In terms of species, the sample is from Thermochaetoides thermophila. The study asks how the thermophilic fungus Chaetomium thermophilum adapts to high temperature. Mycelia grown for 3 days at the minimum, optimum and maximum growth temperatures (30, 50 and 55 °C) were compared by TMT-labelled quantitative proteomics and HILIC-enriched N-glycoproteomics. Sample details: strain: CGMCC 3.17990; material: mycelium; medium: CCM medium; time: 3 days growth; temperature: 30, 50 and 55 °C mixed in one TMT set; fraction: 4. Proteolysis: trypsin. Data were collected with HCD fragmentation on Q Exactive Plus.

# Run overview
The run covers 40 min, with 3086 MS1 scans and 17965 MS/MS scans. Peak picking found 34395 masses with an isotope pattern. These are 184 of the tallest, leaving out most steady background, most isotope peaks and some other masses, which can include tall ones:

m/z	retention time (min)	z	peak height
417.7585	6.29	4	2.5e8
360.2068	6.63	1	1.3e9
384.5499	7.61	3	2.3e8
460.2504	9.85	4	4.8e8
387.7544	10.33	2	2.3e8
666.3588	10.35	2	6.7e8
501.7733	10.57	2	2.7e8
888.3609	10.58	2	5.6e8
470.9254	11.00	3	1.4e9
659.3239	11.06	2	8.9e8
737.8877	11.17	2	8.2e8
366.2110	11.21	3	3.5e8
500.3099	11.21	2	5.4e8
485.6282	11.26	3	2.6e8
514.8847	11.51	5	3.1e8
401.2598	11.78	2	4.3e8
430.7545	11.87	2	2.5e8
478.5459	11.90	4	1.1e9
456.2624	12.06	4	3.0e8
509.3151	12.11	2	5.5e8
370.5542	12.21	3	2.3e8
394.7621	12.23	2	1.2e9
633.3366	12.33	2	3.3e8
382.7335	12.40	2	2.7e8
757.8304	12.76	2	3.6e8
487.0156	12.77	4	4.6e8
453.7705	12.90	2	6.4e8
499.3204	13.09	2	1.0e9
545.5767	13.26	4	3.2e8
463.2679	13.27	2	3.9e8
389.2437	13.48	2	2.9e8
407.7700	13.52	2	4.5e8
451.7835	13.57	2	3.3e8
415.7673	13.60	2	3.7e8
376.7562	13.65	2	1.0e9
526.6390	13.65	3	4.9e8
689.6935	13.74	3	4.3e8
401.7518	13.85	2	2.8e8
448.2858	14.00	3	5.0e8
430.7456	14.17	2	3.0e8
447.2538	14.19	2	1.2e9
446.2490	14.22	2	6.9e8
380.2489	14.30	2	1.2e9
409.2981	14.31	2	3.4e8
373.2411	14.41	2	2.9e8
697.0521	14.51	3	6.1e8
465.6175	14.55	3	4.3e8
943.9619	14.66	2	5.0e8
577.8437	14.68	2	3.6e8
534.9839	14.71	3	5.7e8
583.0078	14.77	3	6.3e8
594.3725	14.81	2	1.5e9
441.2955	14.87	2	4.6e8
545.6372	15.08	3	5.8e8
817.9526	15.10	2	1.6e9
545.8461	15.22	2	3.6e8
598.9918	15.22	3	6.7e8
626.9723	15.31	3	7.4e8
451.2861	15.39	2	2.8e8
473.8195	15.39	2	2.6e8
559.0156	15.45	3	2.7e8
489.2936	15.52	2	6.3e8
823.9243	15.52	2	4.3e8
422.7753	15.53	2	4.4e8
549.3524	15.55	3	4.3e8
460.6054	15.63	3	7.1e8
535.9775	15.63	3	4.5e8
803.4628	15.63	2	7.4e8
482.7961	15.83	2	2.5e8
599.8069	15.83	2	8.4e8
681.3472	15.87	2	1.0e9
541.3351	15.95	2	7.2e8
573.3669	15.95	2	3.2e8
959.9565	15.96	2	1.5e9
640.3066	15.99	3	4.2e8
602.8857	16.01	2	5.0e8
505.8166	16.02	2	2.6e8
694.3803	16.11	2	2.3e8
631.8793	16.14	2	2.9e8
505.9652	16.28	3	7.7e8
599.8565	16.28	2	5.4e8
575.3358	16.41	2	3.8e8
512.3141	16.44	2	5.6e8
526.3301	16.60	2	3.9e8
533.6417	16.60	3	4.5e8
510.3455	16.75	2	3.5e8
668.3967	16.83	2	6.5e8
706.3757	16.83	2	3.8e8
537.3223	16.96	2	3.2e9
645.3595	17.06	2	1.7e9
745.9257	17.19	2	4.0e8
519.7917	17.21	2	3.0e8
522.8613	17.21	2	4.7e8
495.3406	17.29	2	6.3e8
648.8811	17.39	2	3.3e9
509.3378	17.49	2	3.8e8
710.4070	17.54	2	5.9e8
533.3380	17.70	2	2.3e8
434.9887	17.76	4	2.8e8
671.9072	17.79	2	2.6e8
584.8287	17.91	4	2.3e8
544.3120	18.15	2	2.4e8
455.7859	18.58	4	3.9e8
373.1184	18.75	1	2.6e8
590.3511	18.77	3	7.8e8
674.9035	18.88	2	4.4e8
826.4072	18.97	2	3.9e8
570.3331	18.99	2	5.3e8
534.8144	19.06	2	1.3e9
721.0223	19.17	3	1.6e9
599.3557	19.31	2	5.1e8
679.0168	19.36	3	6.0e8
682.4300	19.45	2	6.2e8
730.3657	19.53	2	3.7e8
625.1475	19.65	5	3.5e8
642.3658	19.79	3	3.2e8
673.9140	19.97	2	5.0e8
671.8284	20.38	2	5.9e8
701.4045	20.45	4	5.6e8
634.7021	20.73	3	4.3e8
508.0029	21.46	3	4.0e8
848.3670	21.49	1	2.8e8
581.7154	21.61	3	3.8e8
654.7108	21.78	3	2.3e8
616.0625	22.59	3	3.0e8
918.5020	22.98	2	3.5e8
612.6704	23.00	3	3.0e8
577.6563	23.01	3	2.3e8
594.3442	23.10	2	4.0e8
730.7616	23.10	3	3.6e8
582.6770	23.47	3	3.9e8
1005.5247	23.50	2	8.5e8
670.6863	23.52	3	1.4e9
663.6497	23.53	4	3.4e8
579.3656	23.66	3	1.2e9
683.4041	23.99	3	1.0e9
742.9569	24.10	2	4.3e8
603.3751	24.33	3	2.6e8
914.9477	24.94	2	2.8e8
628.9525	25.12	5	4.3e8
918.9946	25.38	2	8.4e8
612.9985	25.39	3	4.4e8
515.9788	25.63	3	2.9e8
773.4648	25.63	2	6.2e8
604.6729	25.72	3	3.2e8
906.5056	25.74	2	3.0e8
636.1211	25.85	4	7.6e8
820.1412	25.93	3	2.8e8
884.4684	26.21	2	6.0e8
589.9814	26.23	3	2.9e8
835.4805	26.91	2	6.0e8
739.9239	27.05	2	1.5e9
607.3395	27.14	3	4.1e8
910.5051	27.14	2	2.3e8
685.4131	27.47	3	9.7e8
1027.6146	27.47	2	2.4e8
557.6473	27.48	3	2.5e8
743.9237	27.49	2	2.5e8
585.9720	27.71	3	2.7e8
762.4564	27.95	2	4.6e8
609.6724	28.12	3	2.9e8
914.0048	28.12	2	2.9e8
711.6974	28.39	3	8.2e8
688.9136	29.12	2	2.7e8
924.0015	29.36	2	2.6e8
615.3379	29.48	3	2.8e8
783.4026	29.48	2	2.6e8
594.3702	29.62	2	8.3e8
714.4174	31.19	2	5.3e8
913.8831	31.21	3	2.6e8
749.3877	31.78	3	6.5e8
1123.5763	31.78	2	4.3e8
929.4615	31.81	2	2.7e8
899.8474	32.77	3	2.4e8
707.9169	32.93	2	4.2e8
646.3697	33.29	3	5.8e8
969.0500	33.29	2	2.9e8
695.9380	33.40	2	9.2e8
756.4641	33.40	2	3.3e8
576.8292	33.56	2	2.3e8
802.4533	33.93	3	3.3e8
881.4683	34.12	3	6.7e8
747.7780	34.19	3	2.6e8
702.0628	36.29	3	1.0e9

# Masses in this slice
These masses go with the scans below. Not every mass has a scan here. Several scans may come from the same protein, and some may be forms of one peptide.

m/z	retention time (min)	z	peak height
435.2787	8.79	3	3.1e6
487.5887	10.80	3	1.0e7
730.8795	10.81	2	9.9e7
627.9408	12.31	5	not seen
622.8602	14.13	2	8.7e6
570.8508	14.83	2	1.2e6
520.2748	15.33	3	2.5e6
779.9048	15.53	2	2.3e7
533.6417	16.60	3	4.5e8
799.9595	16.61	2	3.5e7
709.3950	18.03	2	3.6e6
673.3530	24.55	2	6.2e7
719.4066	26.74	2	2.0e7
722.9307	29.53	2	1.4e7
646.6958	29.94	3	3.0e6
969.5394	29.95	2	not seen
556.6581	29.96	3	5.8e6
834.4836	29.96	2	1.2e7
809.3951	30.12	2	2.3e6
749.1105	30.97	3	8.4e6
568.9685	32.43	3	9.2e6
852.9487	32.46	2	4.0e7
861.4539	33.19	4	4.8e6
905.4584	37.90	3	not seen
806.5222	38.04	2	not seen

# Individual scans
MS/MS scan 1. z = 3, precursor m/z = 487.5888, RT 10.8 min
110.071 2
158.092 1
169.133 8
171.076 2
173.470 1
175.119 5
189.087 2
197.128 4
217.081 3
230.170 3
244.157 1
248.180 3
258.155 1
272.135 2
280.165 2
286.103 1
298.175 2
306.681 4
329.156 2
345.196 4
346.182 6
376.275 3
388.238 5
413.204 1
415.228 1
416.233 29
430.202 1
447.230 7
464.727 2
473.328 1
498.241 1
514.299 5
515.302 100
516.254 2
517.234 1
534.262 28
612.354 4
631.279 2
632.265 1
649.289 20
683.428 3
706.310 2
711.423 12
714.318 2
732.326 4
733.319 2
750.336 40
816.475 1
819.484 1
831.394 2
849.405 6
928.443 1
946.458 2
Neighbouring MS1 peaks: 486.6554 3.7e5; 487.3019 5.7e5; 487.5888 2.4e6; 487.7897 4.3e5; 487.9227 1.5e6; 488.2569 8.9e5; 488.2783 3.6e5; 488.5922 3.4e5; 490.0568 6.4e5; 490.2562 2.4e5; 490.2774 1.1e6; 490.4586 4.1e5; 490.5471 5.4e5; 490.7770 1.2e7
Annotation: 175.119 [y(1) +R], 346.182 [y(3) +GN], 447.230 [y(4) +T], 534.262 [y(5) +S], 649.289 [y(6) +D], 750.336 [y(7) +T], 849.405 [y(8) +V], 946.458 [y(9) +P], 345.196 [b(1) +(tmt)-D], 416.233 [b(2) +A], 515.302 [b(3) +V], 612.354 [b(4) +P], 711.423 [b(5) +V], 158.092 [y(1)-NH3], 272.135 [y(2)-NH3], 329.156 [y(3)-NH3], 430.202 [y(4)-NH3], 516.254 [y(5)-H2O], 517.234 [y(5)-NH3], 631.279 [y(6)-H2O], 632.265 [y(6)-NH3], 732.326 [y(7)-H2O], 831.394 [y(8)-H2O], 928.443 [y(9)-H2O], 464.727 [y(9)-H2O 2+], 388.238 [a(2)], 683.428 [a(5)], 169.133 [int VP-CO], 171.076 [int ST-H2O], 189.087 [int ST], 197.128 [int VP], 217.081 [int TD], 280.165 [int PVT-H2O], 298.175 [int PVT], 413.204 [int PVTD], 230.170 [whole tag]
Interpretation: (tmt)-DAVPVTDSTGNR
Posterior probability: 99%
Other possibilities: n/a
From: Acyl-CoA desaturase (CTHT_0029500, G0S862, Chaetomium thermophilum)

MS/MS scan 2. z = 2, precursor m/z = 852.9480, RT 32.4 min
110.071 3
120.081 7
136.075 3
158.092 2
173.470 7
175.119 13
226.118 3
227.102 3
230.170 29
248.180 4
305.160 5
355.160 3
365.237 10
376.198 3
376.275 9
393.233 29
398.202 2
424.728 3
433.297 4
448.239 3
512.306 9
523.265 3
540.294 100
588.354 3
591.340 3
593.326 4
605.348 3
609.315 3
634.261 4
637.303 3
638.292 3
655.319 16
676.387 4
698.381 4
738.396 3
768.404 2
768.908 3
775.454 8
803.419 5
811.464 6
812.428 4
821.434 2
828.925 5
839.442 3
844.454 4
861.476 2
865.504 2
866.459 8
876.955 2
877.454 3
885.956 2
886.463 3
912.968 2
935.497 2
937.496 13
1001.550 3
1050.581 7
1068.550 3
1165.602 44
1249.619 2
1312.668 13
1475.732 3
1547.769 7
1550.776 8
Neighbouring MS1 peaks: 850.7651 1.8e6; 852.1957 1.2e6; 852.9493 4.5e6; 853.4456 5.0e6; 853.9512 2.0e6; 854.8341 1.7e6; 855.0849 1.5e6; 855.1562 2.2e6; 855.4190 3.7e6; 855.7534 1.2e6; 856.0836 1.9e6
Annotation: 175.119 [y(1) +R], 655.319 [y(5)], 768.404 [y(6) +L], 839.442 [y(7) +A], 1068.550 [y(9) +TQ], 393.233 [b(1) +(tmt)-Y], 738.396 [b(4) +FPT], 866.459 [b(5) +Q], 937.496 [b(6) +A], 1050.581 [b(7) +L], 1165.602 [b(8) +N(deam)], 1312.668 [b(9) +F], 158.092 [y(1)-NH3], 305.160 [y(2)-NH3], 376.198 [y(3)-NH3], 523.265 [y(4)-NH3], 638.292 [y(5)-NH3], 365.237 [a(1)], 512.306 [a(2)], 398.202 [int PTQA], 120.081 [immonium F], 136.075 [immonium Y], 230.170 [whole tag]
Interpretation: (tmt)-YFPTQALN(deam)FAFR
Posterior probability: 95%
Other possibilities: n/a
From: ADP/ATP translocase (CTHT_0015330, G0S1Y8, Chaetomium thermophilum)

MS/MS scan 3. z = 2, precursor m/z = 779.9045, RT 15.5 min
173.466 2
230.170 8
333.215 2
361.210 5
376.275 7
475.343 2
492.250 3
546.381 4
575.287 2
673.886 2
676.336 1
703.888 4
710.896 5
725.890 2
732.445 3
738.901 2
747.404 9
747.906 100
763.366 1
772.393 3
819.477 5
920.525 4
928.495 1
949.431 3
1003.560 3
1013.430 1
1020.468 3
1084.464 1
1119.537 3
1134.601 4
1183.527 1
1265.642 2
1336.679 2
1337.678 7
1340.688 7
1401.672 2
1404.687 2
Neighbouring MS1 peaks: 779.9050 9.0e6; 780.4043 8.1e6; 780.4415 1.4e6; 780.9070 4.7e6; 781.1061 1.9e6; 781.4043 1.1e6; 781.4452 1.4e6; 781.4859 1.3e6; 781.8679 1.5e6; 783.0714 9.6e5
Annotation: 376.275 [y(1) +K(tmt)], 475.343 [y(2) +V], 546.381 [y(3) +A], 732.445 [y(5) +GE], 819.477 [y(6) +S], 920.525 [y(7) +T], 361.210 [b(1) +(tmt)-M], 492.250 [b(2) +M], 1013.430 [b(7)], 1084.464 [b(8) +A], 1183.527 [b(9) +V], 1003.560 [y(8)-CH4SO], 1134.601 [y(9)-CH4SO], 575.287 [b(3)-CH4SO], 676.336 [b(4)-CH4SO], 763.366 [b(5)-CH4SO], 949.431 [b(7)-CH4SO], 1020.468 [b(8)-CH4SO], 1119.537 [b(9)-CH4SO], 333.215 [a(1)], 747.906 [p-CH4SO 2+], 230.170 [whole tag]
Interpretation: (tmt)-MMM(ox)TSGEAVK(tmt)
Posterior probability: 95%
Other possibilities: n/a
From: ADP/ATP translocase (CTHT_0015330, G0S1Y8, Chaetomium thermophilum)

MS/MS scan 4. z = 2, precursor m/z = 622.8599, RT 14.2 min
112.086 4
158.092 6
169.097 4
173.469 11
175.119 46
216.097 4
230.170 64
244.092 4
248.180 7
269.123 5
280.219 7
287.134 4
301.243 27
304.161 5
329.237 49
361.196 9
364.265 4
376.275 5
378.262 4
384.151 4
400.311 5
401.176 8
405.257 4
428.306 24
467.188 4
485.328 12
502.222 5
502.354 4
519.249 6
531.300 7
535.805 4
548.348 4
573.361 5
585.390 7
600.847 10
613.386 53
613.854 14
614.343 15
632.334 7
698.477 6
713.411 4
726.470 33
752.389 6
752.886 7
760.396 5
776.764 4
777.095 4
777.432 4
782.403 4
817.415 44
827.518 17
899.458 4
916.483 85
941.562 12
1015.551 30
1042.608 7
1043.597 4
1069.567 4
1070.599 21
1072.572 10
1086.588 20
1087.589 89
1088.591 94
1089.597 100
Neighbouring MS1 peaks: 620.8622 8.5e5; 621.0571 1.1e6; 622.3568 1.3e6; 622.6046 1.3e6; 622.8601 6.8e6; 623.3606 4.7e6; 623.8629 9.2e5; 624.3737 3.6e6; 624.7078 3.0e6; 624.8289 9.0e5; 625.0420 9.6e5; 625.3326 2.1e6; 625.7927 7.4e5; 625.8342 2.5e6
Annotation: 175.119 [y(1) +R], 304.161 [y(2) +E], 519.249 [y(4) +TN], 632.334 [y(5) +I], 760.396 [y(6) +Q], 817.415 [y(7) +G], 916.483 [y(8) +V], 329.237 [b(1) +(tmt)-V], 428.306 [b(2) +V], 485.328 [b(3) +G], 613.386 [b(4) +Q], 726.470 [b(5) +I], 827.518 [b(6) +T], 941.562 [b(7) +N], 1070.599 [b(8) +E], 158.092 [y(1)-NH3], 287.134 [y(2)-NH3], 401.176 [y(3)-NH3], 502.222 [y(4)-NH3], 899.458 [y(8)-NH3], 301.243 [a(1)], 400.311 [a(2)], 585.390 [a(4)], 698.477 [a(5)], 1042.608 [a(8)], 613.854 [p-H2O 2+], 614.343 [p-NH3 2+], 216.097 [int TN], 244.092 [int NE], 112.086 [immonium R-NH3], 230.170 [whole tag]
Interpretation: (tmt)-VVGQITNER
Posterior probability: 99%
Other possibilities: n/a
From: Myosin-1 (CTHT_0058670, G0SCX1, Chaetomium thermophilum)

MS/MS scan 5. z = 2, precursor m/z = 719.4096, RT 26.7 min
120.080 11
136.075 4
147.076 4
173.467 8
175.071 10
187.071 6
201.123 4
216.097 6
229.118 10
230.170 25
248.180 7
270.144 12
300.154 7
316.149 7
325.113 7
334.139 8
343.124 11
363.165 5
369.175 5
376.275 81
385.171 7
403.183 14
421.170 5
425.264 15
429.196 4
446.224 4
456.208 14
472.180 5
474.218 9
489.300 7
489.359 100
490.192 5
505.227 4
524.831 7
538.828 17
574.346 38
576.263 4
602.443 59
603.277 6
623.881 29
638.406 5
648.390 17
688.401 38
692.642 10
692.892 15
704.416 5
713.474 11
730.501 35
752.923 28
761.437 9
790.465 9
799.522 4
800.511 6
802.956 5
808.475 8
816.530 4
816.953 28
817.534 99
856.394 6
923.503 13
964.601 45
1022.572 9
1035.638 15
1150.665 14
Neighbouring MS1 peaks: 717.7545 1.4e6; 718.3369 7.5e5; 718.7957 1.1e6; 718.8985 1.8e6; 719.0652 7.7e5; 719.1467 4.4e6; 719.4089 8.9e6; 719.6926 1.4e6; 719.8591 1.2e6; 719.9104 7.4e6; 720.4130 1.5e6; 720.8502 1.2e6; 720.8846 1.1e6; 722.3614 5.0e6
Annotation: 376.275 [y(1) +K(tmt)], 489.359 [y(2) +I], 602.443 [y(3) +I], 730.501 [y(4) +Q], 817.534 [y(5) +S], 964.601 [y(6) +F], 1035.638 [y(7) +A], 1150.665 [y(8) +D], 175.071 [b(2) +SS], 403.183 [b(4) +ID], 474.218 [b(5) +A], 713.474 [y(4)-NH3], 799.522 [y(5)-H2O], 800.511 [y(5)-NH3], 270.144 [b(3)-H2O], 385.171 [b(4)-H2O], 456.208 [b(5)-H2O], 603.277 [b(6)-H2O], 147.076 [a(2)], 446.224 [a(5)], 187.071 [int DA], 201.123 [int SI], 216.097 [int SQ], 229.118 [int ID], 300.154 [int IDA], 316.149 [int SID], 334.139 [int DAF], 363.165 [int FSQ], 421.170 [int DAFS], 120.080 [immonium F], 230.170 [whole tag]
Interpretation: SSIDAFSQIIK(tmt)
Posterior probability: 99%
Other possibilities: n/a
From: ADP/ATP translocase (CTHT_0015330, G0S1Y8, Chaetomium thermophilum)

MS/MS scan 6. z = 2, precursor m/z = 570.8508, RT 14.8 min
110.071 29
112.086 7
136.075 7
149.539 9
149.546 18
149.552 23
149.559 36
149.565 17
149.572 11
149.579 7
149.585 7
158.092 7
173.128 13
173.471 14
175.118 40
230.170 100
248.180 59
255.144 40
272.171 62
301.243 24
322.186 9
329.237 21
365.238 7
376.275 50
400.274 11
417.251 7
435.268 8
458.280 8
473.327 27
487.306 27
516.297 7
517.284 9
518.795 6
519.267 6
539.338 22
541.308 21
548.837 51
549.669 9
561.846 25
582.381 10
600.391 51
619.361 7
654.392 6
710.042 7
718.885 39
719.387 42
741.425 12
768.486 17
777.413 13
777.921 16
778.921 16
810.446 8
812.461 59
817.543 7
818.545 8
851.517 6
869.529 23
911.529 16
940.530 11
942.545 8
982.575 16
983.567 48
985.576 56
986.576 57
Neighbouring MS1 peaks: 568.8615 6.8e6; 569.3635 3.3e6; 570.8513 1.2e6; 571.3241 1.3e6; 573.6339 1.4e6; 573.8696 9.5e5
Annotation: 175.118 [y(1) +R], 272.171 [y(2) +P], 541.308 [y(5) +PAT], 654.392 [y(6) +I], 741.425 [y(7) +S], 812.461 [y(8) +A], 329.237 [b(1) +(tmt)-V], 400.274 [b(2) +A], 487.306 [b(3) +S], 600.391 [b(4) +I], 768.486 [b(6) +PA], 869.529 [b(7) +T], 158.092 [y(1)-NH3], 255.144 [y(2)-NH3], 582.381 [b(4)-H2O], 851.517 [b(7)-H2O], 301.243 [a(1)], 561.846 [p-H2O 2+], 112.086 [immonium R-NH3], 230.170 [whole tag]
Interpretation: (tmt)-VASIPATPR
Posterior probability: 99%
Other possibilities: n/a
From: non-specific serine/threonine protein kinase (CTHT_0055820, G0SC39, Chaetomium thermophilum)

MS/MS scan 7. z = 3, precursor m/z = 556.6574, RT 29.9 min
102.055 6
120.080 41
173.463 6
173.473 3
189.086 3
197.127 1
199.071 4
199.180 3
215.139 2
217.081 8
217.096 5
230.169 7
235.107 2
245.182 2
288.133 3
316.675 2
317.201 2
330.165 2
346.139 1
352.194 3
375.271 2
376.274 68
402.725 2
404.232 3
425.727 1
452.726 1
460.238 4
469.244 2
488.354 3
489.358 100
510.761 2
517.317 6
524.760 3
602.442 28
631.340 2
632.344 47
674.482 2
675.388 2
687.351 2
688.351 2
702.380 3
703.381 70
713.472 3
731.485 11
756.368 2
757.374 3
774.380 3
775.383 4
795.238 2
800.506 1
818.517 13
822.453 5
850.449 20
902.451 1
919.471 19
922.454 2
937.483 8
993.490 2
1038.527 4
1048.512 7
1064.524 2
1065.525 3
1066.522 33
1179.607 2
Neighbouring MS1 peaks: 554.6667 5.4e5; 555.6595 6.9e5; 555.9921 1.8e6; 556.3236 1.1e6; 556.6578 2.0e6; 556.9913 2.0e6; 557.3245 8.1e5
Compared with scan 5, this peptide measures about 230.15 Da heavier. Shared peaks include scan 5's y(1), y(2) and y(3).
Annotation: 376.274 [y(1) +K(tmt)], 489.358 [y(2) +I], 245.182 [y(2) 2+], 602.442 [y(3) +I], 731.485 [y(4) +Q(deam)], 818.517 [y(5) +S], 317.201 [b(1) +(tmt)-S], 404.232 [b(2) +S], 517.317 [b(3) +I], 632.344 [b(4) +D], 703.381 [b(5) +A], 850.449 [b(6) +F], 937.483 [b(7) +S], 1066.522 [b(8) +Q(deam)], 1179.607 [b(9) +I], 713.472 [y(4)-H2O], 800.506 [y(5)-H2O], 919.471 [b(7)-H2O], 1048.512 [b(8)-H2O], 675.388 [a(5)], 822.453 [a(6)], 1038.527 [a(8)], 189.086 [int SQ(deam)-CO], 199.071 [int SQ(deam)-H2O], 217.081 [int SQ(deam)], 217.096 [int FS-H2O], 235.107 [int FS], 330.165 [int SQ(deam)I], 120.080 [immonium F], 230.169 [whole tag]
Interpretation: (tmt)-SSIDAFSQ(deam)IIK(tmt)
Posterior probability: 99%
Other possibilities: n/a
From: ADP/ATP translocase (CTHT_0015330, G0S1Y8, Chaetomium thermophilum)

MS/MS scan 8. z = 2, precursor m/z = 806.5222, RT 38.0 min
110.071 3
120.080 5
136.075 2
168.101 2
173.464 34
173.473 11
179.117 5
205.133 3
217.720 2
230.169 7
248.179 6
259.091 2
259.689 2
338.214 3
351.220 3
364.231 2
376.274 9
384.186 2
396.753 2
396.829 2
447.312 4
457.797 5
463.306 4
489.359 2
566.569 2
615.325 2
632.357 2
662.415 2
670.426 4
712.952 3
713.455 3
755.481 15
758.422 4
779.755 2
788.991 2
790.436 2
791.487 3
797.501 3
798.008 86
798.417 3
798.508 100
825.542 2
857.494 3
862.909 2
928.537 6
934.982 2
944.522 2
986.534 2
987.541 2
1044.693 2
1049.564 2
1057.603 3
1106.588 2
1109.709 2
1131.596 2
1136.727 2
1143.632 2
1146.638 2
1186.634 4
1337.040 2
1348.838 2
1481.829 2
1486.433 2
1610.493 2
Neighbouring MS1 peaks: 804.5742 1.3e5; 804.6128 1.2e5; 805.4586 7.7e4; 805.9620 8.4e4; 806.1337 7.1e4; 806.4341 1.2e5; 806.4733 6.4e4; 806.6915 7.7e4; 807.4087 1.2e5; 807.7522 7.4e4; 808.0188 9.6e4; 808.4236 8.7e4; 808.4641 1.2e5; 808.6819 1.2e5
Annotation: no assignments
Interpretation: unknown

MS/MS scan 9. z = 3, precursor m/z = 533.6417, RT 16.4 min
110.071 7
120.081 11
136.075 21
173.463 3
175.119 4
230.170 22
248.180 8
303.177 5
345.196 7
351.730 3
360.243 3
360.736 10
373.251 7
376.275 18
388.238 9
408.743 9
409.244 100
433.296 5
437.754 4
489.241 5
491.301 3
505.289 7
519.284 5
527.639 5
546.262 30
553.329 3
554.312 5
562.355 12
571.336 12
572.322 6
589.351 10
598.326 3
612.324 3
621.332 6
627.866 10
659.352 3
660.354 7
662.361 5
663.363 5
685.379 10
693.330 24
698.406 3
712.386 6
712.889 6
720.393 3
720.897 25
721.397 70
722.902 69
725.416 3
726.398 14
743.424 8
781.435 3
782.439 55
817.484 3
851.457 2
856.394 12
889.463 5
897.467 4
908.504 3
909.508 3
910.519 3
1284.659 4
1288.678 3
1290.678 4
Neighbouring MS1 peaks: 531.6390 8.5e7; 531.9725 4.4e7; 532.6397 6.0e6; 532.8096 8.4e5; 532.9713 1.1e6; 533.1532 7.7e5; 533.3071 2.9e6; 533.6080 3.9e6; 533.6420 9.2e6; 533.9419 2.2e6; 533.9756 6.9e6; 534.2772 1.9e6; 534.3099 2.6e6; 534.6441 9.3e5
Annotation: 376.275 [y(1) +K(tmt)], 562.355 [y(2) +W], 725.416 [y(3) +Y], 782.439 [y(4) +G], 897.467 [y(5) +D], 627.866 [y(6) 2+ +K(tmt)], 345.196 [b(1) +(tmt)-D], 351.730 [b(2) 2+ +K(tmt)], 817.484 [b(3) +D], 409.244 [b(3) 2+], 437.754 [b(4) 2+ +G], 519.284 [b(5) 2+ +Y], 612.324 [b(6) 2+ +W], 527.639 [p-H2O 3+], 136.075 [immonium Y], 230.170 [whole tag]
Interpretation: (tmt)-DK(tmt)DGYWK(tmt)
Posterior probability: 99%
Other possibilities: n/a
From: ADP/ATP translocase (CTHT_0015330, G0S1Y8, Chaetomium thermophilum)

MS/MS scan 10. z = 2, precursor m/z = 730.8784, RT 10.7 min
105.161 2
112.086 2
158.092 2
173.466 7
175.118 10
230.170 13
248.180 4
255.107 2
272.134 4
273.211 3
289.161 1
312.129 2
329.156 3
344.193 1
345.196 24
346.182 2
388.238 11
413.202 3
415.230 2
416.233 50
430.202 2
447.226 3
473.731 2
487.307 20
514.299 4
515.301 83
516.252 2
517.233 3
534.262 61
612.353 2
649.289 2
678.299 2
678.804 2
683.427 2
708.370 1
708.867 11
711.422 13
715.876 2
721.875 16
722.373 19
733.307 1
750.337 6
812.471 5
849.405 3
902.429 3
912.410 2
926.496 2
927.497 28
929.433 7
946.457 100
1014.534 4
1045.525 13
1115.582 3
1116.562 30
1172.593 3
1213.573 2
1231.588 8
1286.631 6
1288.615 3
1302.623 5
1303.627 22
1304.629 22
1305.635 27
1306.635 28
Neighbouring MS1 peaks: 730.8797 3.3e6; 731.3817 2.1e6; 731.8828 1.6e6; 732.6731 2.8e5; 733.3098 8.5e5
Same neutral mass as scan 1, at another charge and at about the same time. Shared peaks include that scan's y(1), y(3), y(4), y(5), y(6), y(7), y(8) and y(9).
Annotation: 175.118 [y(1) +R], 289.161 [y(2) +N], 346.182 [y(3) +G], 447.226 [y(4) +T], 534.262 [y(5) +S], 649.289 [y(6) +D], 750.337 [y(7) +T], 849.405 [y(8) +V], 946.457 [y(9) +P], 473.731 [y(9) 2+], 1045.525 [y(10) +V], 1116.562 [y(11) +A], 345.196 [b(1) +(tmt)-D], 416.233 [b(2) +A], 515.301 [b(3) +V], 612.353 [b(4) +P], 711.422 [b(5) +V], 812.471 [b(6) +T], 927.497 [b(7) +D], 1014.534 [b(8) +S], 1115.582 [b(9) +T], 1172.593 [b(10) +G], 1286.631 [b(11) +N], 158.092 [y(1)-NH3], 272.134 [y(2)-NH3], 329.156 [y(3)-NH3], 430.202 [y(4)-NH3], 516.252 [y(5)-H2O], 517.233 [y(5)-NH3], 733.307 [y(7)-NH3], 929.433 [y(9)-NH3], 388.238 [a(2)], 487.307 [a(3)], 683.427 [a(5)], 721.875 [p-H2O 2+], 722.373 [p-NH3 2+], 413.202 [int PVTD], 112.086 [immonium R-NH3], 230.170 [whole tag]
Interpretation: (tmt)-DAVPVTDSTGNR
Posterior probability: 99%
Other possibilities: n/a
From: Acyl-CoA desaturase (CTHT_0029500, G0S862, Chaetomium thermophilum)

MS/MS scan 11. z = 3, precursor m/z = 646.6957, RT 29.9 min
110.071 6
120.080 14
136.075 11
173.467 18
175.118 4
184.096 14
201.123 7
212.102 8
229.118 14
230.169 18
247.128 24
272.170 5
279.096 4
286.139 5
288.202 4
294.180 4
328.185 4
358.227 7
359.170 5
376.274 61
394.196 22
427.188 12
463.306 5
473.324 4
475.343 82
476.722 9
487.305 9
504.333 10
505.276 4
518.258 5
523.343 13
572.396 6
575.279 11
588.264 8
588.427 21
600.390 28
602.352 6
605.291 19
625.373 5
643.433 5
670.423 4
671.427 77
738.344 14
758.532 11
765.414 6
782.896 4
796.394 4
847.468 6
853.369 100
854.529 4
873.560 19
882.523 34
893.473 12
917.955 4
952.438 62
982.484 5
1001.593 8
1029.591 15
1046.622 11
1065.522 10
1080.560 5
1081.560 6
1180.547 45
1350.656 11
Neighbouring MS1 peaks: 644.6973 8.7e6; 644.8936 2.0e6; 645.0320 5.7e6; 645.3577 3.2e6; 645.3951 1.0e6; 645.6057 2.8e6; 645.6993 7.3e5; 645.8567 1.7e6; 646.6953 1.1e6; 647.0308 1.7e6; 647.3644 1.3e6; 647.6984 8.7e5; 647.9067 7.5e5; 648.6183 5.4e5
Annotation: 376.274 [y(1) +K(tmt)], 475.343 [y(2) +V], 588.427 [y(3) +I], 758.532 [y(5) +LG], 873.560 [y(6) +D], 358.227 [b(1) +(tmt)-Q], 518.258 [b(2) +C(cam)], 575.279 [b(3) +G], 738.344 [b(4) +Y], 853.369 [b(5) +D], 952.438 [b(6) +V], 1065.522 [b(7) +I], 1180.547 [b(8) +D], 1350.656 [b(10) +LG], 201.123 [int ID-CO], 229.118 [int ID], 279.096 [int YD], 286.139 [int DLG], 328.185 [int DVI], 136.075 [immonium Y], 230.169 [whole tag]
Interpretation: (tmt)-QC(cam)GYDVIDLGIVK(tmt)
Posterior probability: 99%
Other possibilities: n/a
From: MoaB/Mog domain-containing protein (CTHT_0034580, G0S6E0, Chaetomium thermophilum)

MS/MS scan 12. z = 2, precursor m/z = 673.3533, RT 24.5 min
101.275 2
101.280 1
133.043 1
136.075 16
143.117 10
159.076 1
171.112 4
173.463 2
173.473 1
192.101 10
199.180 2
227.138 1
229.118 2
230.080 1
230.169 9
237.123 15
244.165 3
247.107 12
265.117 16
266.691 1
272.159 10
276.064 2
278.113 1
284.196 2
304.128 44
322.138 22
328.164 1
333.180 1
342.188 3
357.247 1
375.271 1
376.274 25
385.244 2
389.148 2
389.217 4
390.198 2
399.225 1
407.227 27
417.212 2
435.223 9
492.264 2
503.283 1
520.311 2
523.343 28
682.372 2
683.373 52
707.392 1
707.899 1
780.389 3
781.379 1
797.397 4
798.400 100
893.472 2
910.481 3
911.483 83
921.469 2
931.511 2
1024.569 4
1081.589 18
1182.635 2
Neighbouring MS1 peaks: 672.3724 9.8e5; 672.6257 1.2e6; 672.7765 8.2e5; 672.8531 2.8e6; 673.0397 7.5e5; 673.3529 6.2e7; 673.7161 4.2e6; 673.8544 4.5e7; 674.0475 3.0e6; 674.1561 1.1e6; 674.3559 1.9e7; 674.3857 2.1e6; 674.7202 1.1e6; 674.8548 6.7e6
Annotation: 376.274 [y(1) +K(tmt)], 523.343 [y(2) +F], 683.373 [y(3) +C(cam)], 798.400 [y(4) +D], 911.483 [y(5) +I], 1024.569 [y(6) +I], 1081.589 [y(7) +G], 1182.635 [y(8) +T], 265.117 [b(2) +YT], 322.138 [b(3) +G], 435.223 [b(4) +I], 780.389 [y(4)-H2O], 781.379 [y(4)-NH3], 893.472 [y(5)-H2O], 247.107 [b(2)-H2O], 304.128 [b(3)-H2O], 417.212 [b(4)-H2O], 237.123 [a(2)], 407.227 [a(4)], 143.117 [int GI-CO], 159.076 [int TG], 171.112 [int GI], 229.118 [int ID], 272.159 [int TGI], 276.064 [int DC(cam)], 284.196 [int GII], 385.244 [int TGII], 389.148 [int IDC(cam)], 399.225 [int GIID], 133.043 [immonium C(cam)], 136.075 [immonium Y], 230.169 [whole tag]
Interpretation: YTGIIDC(cam)FK(tmt)
Posterior probability: 99%
Other possibilities: n/a
From: ADP/ATP translocase (CTHT_0015330, G0S1Y8, Chaetomium thermophilum)

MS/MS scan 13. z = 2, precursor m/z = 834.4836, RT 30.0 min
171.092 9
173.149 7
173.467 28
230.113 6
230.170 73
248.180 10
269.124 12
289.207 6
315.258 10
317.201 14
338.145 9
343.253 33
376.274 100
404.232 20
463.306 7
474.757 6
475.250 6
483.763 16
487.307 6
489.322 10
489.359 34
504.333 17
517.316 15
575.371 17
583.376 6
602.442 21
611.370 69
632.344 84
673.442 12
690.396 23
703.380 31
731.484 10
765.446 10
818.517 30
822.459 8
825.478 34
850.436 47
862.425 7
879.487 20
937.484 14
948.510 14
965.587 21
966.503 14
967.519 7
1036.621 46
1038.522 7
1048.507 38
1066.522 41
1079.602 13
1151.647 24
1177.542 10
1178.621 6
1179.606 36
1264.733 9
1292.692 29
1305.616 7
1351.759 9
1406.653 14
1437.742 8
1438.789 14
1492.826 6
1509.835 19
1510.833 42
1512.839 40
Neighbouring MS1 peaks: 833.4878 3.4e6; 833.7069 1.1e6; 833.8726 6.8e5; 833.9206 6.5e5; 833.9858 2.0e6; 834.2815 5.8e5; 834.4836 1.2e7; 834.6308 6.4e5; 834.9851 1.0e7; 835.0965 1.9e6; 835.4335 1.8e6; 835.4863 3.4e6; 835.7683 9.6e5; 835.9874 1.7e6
Same neutral mass as scan 7, in a different charge state and at about the same time. Recurring here: scan 7's b(7), b(8), b(9), y(1), y(2), y(3), y(4) and y(5).
Annotation: 376.274 [y(1) +K(tmt)], 489.359 [y(2) +I], 602.442 [y(3) +I], 731.484 [y(4) +Q(deam)], 818.517 [y(5) +S], 965.587 [y(6) +F], 1036.621 [y(7) +A], 1151.647 [y(8) +D], 1264.733 [y(9) +I], 1351.759 [y(10) +S], 317.201 [b(1) +(tmt)-S], 404.232 [b(2) +S], 517.316 [b(3) +I], 632.344 [b(4) +D], 703.380 [b(5) +A], 937.484 [b(7) +FS], 1066.522 [b(8) +Q(deam)], 1179.606 [b(9) +I], 1292.692 [b(10) +I], 1048.507 [b(8)-H2O], 289.207 [a(1)], 489.322 [a(3)], 1038.522 [a(8)], 825.478 [p-H2O 2+], 230.170 [whole tag]
Interpretation: (tmt)-SSIDAFSQ(deam)IIK(tmt)
Posterior probability: 99%
Other possibilities: n/a
From: ADP/ATP translocase (CTHT_0015330, G0S1Y8, Chaetomium thermophilum)

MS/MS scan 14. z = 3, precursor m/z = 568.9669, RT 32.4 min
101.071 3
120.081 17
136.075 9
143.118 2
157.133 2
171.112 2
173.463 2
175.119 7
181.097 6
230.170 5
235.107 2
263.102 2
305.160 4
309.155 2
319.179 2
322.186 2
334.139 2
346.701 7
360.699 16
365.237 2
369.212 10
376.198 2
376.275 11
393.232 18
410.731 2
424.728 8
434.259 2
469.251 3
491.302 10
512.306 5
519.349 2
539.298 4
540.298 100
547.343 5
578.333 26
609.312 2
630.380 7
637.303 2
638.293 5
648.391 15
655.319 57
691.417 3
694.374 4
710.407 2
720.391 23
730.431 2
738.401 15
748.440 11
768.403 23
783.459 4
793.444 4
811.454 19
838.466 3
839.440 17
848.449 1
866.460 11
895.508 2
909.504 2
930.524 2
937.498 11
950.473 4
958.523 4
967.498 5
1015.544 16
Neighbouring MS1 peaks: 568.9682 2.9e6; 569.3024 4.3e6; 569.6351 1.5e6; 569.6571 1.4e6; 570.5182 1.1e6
The same neutral mass as scan 2, at another charge and at about the same time. The peaks in common include scan 2's b(1), b(4), b(5), b(6), y(1), y(5), y(6) and y(7).
Annotation: 175.119 [y(1) +R], 322.186 [y(2) +F], 655.319 [y(5) +N(deam)FA], 768.403 [y(6) +L], 839.440 [y(7) +A], 967.498 [y(8) +Q], 393.232 [b(1) +(tmt)-Y], 540.298 [b(2) +F], 738.401 [b(4) +PT], 866.460 [b(5) +Q], 937.498 [b(6) +A], 305.160 [y(2)-NH3], 376.198 [y(3)-NH3], 638.293 [y(5)-NH3], 950.473 [y(8)-NH3], 720.391 [b(4)-H2O], 848.449 [b(5)-H2O], 365.237 [a(1)], 512.306 [a(2)], 710.407 [a(4)], 838.466 [a(5)], 909.504 [a(6)], 235.107 [int N(deam)F-CO], 263.102 [int N(deam)F], 334.139 [int N(deam)FA], 101.071 [immonium Q], 120.081 [immonium F], 136.075 [immonium Y], 230.170 [whole tag]
Interpretation: (tmt)-YFPTQALN(deam)FAFR
Posterior probability: 60%
Other possibilities: another sequence or form (40%)
From: ADP/ATP translocase (CTHT_0015330, G0S1Y8, Chaetomium thermophilum), if the peptide is right

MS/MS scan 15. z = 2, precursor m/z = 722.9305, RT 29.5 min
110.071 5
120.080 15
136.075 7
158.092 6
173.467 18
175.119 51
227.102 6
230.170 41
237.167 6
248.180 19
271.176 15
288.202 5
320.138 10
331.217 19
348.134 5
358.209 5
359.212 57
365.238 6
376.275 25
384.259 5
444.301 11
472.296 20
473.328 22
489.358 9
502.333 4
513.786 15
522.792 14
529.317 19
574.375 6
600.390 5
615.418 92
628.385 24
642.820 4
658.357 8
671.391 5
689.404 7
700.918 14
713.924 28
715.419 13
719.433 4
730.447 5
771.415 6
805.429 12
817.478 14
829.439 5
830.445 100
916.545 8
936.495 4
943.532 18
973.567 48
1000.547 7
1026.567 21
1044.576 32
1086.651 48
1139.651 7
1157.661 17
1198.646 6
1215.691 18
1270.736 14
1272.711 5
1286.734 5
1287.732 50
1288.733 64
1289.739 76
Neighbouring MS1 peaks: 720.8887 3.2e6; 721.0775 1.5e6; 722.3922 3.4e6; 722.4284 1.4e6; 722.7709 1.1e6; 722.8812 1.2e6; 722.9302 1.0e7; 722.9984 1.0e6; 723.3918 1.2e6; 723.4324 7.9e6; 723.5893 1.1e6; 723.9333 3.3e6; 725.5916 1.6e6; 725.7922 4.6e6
Annotation: 175.119 [y(1) +R], 288.202 [y(2) +L], 502.333 [y(4) +TL], 615.418 [y(5) +L], 730.447 [y(6) +D], 817.478 [y(7) +S], 916.545 [y(8) +V], 973.567 [y(9) +G], 1086.651 [y(10) +I], 359.212 [b(1) +(tmt)-E], 472.296 [b(2) +I], 529.317 [b(3) +G], 628.385 [b(4) +V], 715.419 [b(5) +S], 830.445 [b(6) +D], 943.532 [b(7) +L], 1044.576 [b(8) +T], 1157.661 [b(9) +L], 1270.736 [b(10) +L], 158.092 [y(1)-NH3], 271.176 [y(2)-NH3], 384.259 [y(3)-NH3], 1026.567 [b(8)-H2O], 1139.651 [b(9)-H2O], 331.217 [a(1)], 444.301 [a(2)], 600.390 [a(4)], 713.924 [p-H2O 2+], 230.170 [whole tag]
Interpretation: (tmt)-EIGVSDLTLLR
Posterior probability: 99%
Other possibilities: n/a
From: Myosin-1 (CTHT_0058670, G0SCX1, Chaetomium thermophilum)

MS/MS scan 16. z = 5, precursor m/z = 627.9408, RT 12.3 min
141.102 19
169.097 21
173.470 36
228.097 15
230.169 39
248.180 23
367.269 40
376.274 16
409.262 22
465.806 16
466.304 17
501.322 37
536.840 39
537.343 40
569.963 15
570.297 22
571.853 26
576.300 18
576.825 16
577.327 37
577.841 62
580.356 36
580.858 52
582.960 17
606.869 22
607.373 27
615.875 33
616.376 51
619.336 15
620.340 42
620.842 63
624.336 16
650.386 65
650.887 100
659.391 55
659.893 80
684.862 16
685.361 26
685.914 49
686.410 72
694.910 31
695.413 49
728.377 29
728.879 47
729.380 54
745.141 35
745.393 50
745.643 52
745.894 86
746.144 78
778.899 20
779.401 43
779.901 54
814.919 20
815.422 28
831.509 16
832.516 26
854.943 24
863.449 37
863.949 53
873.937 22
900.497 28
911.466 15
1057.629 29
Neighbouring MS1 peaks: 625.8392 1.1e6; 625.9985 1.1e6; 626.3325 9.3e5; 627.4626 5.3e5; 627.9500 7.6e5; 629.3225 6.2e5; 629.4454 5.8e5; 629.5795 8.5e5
Annotation: no assignments
Interpretation: no confident match

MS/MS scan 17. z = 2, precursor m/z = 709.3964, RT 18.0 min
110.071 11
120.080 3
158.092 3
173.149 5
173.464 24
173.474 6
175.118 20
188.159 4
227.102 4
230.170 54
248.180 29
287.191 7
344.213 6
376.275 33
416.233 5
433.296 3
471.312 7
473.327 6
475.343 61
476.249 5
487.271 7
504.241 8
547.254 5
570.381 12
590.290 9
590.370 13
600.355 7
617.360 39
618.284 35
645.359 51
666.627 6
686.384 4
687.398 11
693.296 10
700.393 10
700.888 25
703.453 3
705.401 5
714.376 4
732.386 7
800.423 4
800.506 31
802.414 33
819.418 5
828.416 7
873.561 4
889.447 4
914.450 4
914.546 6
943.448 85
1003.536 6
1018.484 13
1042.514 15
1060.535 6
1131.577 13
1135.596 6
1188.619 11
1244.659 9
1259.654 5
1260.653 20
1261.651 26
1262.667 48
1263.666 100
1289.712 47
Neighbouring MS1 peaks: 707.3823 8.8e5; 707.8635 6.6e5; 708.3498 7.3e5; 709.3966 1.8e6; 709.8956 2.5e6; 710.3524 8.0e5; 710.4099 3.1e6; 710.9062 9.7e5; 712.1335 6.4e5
Annotation: 175.118 [y(1) +R], 617.360 [y(5)], 287.191 [b(1) +(tmt)-G], 416.233 [b(2) +E], 487.271 [b(3) +A], 600.355 [b(4) +L], 158.092 [y(1)-NH3], 714.376 [y(6)-NH3], 800.423 [y(7)-H2O], 700.393 [p-H2O 2+], 700.888 [p-NH3 2+], 230.170 [whole tag]
Interpretation: (tmt)-GEALSNSELIR
Posterior probability: 90%
Other possibilities: n/a
From: Ubiquitin carboxyl-terminal hydrolase (CTHT_0067960, G0SGY0, Chaetomium thermophilum)

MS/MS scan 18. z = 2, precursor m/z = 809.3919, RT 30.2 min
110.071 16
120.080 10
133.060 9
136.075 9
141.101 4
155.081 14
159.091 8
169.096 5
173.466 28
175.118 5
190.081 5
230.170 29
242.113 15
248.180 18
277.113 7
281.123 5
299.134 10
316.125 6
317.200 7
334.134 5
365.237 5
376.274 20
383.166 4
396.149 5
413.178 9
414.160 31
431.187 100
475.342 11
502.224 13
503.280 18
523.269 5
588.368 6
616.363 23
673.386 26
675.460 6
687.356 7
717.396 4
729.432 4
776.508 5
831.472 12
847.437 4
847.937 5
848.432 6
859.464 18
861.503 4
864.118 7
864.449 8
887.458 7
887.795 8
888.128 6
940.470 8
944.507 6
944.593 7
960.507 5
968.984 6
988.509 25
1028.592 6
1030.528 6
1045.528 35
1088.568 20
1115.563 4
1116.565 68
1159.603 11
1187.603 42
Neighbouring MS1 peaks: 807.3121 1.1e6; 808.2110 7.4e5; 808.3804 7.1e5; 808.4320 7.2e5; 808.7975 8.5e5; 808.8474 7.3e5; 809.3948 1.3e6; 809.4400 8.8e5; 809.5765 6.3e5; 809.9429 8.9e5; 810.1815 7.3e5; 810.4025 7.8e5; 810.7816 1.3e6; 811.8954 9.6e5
Annotation: 133.060 [y(1) +N], 190.081 [y(2) +G], 277.113 [y(3) +S], 334.134 [y(4) +G], 431.187 [y(5) +P], 502.224 [y(6) +A], 317.200 [b(1) +(tmt)-S], 503.280 [b(2) +W], 616.363 [b(3) +I], 673.386 [b(4) +G], 859.464 [b(5) +W], 988.509 [b(6) +E], 1045.528 [b(7) +G], 1116.565 [b(8) +A], 1187.603 [b(9) +A], 316.125 [y(4)-H2O], 413.178 [y(5)-H2O], 414.160 [y(5)-NH3], 588.368 [a(3)], 831.472 [a(5)], 960.507 [a(6)], 1088.568 [a(8)], 1159.603 [a(9)], 141.101 [int AP-CO], 155.081 [int PG], 169.096 [int AP], 242.113 [int PGS], 299.134 [int PGSG], 159.091 [immonium W], 230.170 [whole tag]
Interpretation: (tmt)-SWIGWEGAAPGSGN
Posterior probability: 99%
Other possibilities: n/a
From: Putative myosin I binding protein (CTHT_0037770, G0S869, Chaetomium thermophilum)

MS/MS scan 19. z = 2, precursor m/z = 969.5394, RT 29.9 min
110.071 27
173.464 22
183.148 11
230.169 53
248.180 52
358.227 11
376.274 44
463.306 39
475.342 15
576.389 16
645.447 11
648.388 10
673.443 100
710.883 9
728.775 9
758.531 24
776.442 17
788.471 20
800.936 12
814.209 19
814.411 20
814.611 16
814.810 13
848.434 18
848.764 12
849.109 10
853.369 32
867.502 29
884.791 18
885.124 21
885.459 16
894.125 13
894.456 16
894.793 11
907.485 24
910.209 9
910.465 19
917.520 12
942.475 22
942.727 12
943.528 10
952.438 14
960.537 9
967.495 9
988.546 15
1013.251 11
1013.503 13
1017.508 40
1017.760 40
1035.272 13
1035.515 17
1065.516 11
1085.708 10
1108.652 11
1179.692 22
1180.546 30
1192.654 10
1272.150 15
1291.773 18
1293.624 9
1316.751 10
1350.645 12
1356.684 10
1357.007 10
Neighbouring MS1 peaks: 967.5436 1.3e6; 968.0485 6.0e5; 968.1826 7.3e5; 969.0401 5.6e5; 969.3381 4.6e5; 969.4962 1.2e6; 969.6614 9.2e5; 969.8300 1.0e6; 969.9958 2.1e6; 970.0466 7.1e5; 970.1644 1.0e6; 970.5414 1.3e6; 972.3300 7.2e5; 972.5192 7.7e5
The same neutral mass as scan 11, in a different charge state and at about the same time. Recurring here: scan 11's b(5), b(6), b(7), b(8), b(10), y(1), y(2) and y(5).
Annotation: 376.274 [y(1) +K(tmt)], 475.342 [y(2) +V], 645.447 [y(4) +GI], 758.531 [y(5) +L], 1085.708 [y(8) +VID], 358.227 [b(1) +(tmt)-Q], 853.369 [b(5)], 952.438 [b(6) +V], 1065.516 [b(7) +I], 1180.546 [b(8) +D], 1293.624 [b(9) +L], 1350.645 [b(10) +G], 960.537 [p-H2O 2+], 230.169 [whole tag]
Interpretation: (tmt)-QC(cam)GYDVIDLGIVK(tmt)
Posterior probability: 99%
Other possibilities: n/a
From: MoaB/Mog domain-containing protein (CTHT_0034580, G0S6E0, Chaetomium thermophilum)

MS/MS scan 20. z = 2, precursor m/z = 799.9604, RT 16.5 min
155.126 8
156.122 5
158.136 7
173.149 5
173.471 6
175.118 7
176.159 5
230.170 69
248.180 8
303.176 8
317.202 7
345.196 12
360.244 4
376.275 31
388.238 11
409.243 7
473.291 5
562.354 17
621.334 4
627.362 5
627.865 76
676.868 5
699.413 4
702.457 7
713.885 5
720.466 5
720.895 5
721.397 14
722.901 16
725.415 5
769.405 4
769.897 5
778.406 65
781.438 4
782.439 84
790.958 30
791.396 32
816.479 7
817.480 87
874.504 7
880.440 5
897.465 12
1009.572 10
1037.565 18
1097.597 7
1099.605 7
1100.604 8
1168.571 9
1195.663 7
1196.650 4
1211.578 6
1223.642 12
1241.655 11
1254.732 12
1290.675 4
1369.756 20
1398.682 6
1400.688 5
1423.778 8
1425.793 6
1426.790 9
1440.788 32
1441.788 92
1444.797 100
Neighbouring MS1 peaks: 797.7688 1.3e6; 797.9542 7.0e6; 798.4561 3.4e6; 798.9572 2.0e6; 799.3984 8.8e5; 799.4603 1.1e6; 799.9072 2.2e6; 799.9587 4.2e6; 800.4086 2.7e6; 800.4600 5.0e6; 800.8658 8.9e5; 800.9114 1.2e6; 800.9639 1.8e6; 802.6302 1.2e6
Same neutral mass as scan 9, in a different charge state and at about the same time. Recurring here: that scan's b(1), b(3), y(1), y(2), y(3), y(4), y(5) and y(6) 2+.
Annotation: 376.275 [y(1) +K(tmt)], 562.354 [y(2) +W], 725.415 [y(3) +Y], 782.439 [y(4) +G], 897.465 [y(5) +D], 1254.732 [y(6) +K(tmt)], 627.865 [y(6) 2+], 345.196 [b(1) +(tmt)-D], 702.457 [b(2) +K(tmt)], 817.480 [b(3) +D], 874.504 [b(4) +G], 1037.565 [b(5) +Y], 1223.642 [b(6) +W], 880.440 [y(5)-NH3], 317.202 [a(1)], 1009.572 [a(5)], 790.958 [p-H2O 2+], 230.170 [whole tag]
Interpretation: (tmt)-DK(tmt)DGYWK(tmt)
Posterior probability: 99%
Other possibilities: n/a
From: ADP/ATP translocase (CTHT_0015330, G0S1Y8, Chaetomium thermophilum)

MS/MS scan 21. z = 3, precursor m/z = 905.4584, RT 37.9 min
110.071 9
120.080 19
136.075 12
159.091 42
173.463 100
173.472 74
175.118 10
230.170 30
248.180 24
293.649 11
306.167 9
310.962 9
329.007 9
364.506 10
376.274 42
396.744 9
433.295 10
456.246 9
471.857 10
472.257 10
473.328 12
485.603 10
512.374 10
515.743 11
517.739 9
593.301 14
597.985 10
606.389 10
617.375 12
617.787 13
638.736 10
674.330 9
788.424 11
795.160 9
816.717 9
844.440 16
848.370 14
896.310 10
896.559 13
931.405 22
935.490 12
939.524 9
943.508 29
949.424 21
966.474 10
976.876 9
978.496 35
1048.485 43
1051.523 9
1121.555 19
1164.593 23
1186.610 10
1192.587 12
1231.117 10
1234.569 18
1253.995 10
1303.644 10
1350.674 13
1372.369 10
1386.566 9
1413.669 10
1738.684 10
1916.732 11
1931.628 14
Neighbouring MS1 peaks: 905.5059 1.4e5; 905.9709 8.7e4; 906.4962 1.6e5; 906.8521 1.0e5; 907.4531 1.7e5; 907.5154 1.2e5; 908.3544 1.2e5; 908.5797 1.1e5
Annotation: no assignments
Interpretation: no peptide assigned

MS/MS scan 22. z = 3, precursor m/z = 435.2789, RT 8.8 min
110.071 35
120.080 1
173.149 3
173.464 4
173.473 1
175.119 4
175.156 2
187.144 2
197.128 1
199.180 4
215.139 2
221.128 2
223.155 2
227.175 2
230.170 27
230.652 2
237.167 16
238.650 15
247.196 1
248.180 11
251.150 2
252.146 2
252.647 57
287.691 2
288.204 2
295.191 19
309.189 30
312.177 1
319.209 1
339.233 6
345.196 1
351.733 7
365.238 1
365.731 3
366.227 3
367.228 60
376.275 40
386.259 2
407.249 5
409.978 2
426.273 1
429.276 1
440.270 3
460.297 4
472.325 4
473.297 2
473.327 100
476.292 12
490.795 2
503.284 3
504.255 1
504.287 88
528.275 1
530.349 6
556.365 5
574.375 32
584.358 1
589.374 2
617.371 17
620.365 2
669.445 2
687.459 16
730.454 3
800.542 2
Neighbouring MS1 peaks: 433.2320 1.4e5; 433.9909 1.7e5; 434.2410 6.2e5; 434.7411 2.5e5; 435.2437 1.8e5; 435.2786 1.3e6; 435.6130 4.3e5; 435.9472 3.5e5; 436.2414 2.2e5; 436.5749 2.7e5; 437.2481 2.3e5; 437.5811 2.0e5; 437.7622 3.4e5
Annotation: 376.275 [y(1) +K(tmt)], 473.327 [y(2) +P], 237.167 [y(2) 2+], 574.375 [y(3) +T], 287.691 [y(3) 2+], 687.459 [y(4) +I], 800.542 [y(5) +L], 367.228 [b(1) +(tmt)-H], 504.287 [b(2) +H], 252.647 [b(2) 2+], 617.371 [b(3) +L], 309.189 [b(3) 2+], 730.454 [b(4) +I], 365.731 [b(4) 2+], 556.365 [y(3)-H2O], 669.445 [y(4)-H2O], 460.297 [y(6)-H2O 2+], 407.249 [b(5)-H2O 2+], 339.233 [a(1)], 476.292 [a(2)], 589.374 [a(3)], 429.276 [p-H2O 3+], 187.144 [int IT-CO], 197.128 [int IT-H2O], 199.180 [int LI-CO], 215.139 [int IT], 223.155 [int HL-CO], 227.175 [int LI], 251.150 [int HL], 110.071 [immonium H], 230.170 [whole tag]
Interpretation: (tmt)-HHLITPK(tmt)
Posterior probability: 99%
Other possibilities: n/a
From: non-specific serine/threonine protein kinase (CTHT_0055820, G0SC39, Chaetomium thermophilum)

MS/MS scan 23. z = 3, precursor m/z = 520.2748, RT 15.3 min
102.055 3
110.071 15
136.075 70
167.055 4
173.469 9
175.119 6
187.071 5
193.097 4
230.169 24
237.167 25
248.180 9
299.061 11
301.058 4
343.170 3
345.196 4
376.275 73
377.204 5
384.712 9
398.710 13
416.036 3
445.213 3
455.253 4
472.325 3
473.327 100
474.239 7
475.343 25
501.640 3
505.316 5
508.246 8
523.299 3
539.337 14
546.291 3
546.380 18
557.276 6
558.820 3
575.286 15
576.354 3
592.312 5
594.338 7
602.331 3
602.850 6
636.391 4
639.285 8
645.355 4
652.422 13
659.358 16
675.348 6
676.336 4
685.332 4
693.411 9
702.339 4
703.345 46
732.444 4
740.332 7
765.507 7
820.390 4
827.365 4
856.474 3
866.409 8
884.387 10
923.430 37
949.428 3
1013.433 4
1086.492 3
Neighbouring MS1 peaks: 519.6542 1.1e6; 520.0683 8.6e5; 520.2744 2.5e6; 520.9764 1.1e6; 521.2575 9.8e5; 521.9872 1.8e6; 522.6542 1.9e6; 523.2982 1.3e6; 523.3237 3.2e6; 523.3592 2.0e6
The same neutral mass as scan 3, in a different charge state and at about the same time. A modification may sit on another residue here, which would move the fragments between the two sites. The peaks in common include scan 3's b(7), y(1), y(2), y(3) and y(5).
Annotation: 376.275 [y(1) +K(tmt)], 475.343 [y(2) +V], 546.380 [y(3) +A], 732.444 [y(5) +GE], 377.204 [b(1) +(tmt)-M(ox)], 508.246 [b(2) +M], 639.285 [b(3) +M], 740.332 [b(4) +T], 827.365 [b(5) +S], 884.387 [b(6) +G], 1013.433 [b(7) +E], 676.336 [b(4)-CH4SO], 820.390 [b(6)-CH4SO], 949.428 [b(7)-CH4SO], 102.055 [immonium E], 230.169 [whole tag]
Interpretation: (tmt)-M(ox)MMTSGEAVK(tmt)
Posterior probability: 85%
Other possibilities: another sequence or form (15%)
From: ADP/ATP translocase (CTHT_0015330, G0S1Y8, Chaetomium thermophilum)
Likely interfering peptide: (tmt)-DETQYGYPK(tmt) (3+), giving 473.327 [y(2)], 474.239 [b(2)], 575.286 [b(3)], 636.391 [y(3)], 693.411 [y(4)], 703.345 [b(4)], 856.474 [y(5)], 866.409 [b(5)], 923.430 [b(6)], 1086.492 [b(7)]

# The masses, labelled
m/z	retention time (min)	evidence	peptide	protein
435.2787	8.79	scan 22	(tmt)-HHLITPK(tmt)	non-specific serine/threonine protein kinase (G0SC39)
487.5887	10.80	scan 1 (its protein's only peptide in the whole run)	(tmt)-DAVPVTDSTGNR	Acyl-CoA desaturase (G0S862) (rests on one peptide)
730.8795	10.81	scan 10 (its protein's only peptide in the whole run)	(tmt)-DAVPVTDSTGNR	Acyl-CoA desaturase (G0S862) (rests on one peptide)
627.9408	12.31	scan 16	not assigned	-
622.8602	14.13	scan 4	(tmt)-VVGQITNER	Myosin-1 (G0SCX1)
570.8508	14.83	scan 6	(tmt)-VASIPATPR	non-specific serine/threonine protein kinase (G0SC39)
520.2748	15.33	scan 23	(tmt)-M(ox)MMTSGEAVK(tmt)	ADP/ATP translocase (G0S1Y8)
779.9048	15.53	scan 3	(tmt)-MMM(ox)TSGEAVK(tmt)	ADP/ATP translocase (G0S1Y8)
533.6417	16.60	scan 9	(tmt)-DK(tmt)DGYWK(tmt)	ADP/ATP translocase (G0S1Y8)
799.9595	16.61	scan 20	(tmt)-DK(tmt)DGYWK(tmt)	ADP/ATP translocase (G0S1Y8)
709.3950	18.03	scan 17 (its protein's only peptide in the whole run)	(tmt)-GEALSNSELIR	Ubiquitin carboxyl-terminal hydrolase (G0SGY0) (rests on one peptide)
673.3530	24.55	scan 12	YTGIIDC(cam)FK(tmt)	ADP/ATP translocase (G0S1Y8)
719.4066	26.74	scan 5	SSIDAFSQIIK(tmt)	ADP/ATP translocase (G0S1Y8)
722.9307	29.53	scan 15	(tmt)-EIGVSDLTLLR	Myosin-1 (G0SCX1)
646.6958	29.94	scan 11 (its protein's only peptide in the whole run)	(tmt)-QC(cam)GYDVIDLGIVK(tmt)	MoaB/Mog domain-containing protein (G0S6E0) (rests on one peptide)
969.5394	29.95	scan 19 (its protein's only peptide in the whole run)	(tmt)-QC(cam)GYDVIDLGIVK(tmt)	MoaB/Mog domain-containing protein (G0S6E0) (rests on one peptide)
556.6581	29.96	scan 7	(tmt)-SSIDAFSQ(deam)IIK(tmt)	ADP/ATP translocase (G0S1Y8)
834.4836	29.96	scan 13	(tmt)-SSIDAFSQ(deam)IIK(tmt)	ADP/ATP translocase (G0S1Y8)
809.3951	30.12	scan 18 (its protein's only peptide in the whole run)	(tmt)-SWIGWEGAAPGSGN	Putative myosin I binding protein (G0S869) (rests on one peptide)
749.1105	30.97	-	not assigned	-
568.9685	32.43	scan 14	(tmt)-YFPTQALN(deam)FAFR (uncertain)	ADP/ATP translocase (G0S1Y8), if the peptide is right
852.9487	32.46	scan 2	(tmt)-YFPTQALN(deam)FAFR	ADP/ATP translocase (G0S1Y8)
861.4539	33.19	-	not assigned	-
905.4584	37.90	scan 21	not assigned	-
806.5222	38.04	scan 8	not assigned	-

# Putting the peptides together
- Scans 2, 3, 5, 7, 9, 12, 13, 20 and 23: 5 peptides of ADP/ATP translocase (CTHT_0015330, G0S1Y8, Chaetomium thermophilum). These scans cover residues 59-67, 89-100, 112-118, 248-257 and 260-270 of its 315 residues. Scan 14 may belong here too.
- Scans 4 and 15: 2 peptides of Myosin-1 (CTHT_0058670, G0SCX1, Chaetomium thermophilum). These scans cover residues 41-51 and 223-231 of its 1214 residues.
- Scans 6 and 22: 2 peptides of non-specific serine/threonine protein kinase (CTHT_0055820, G0SC39, Chaetomium thermophilum). These scans cover residues 384-392 and 643-649 of its 714 residues.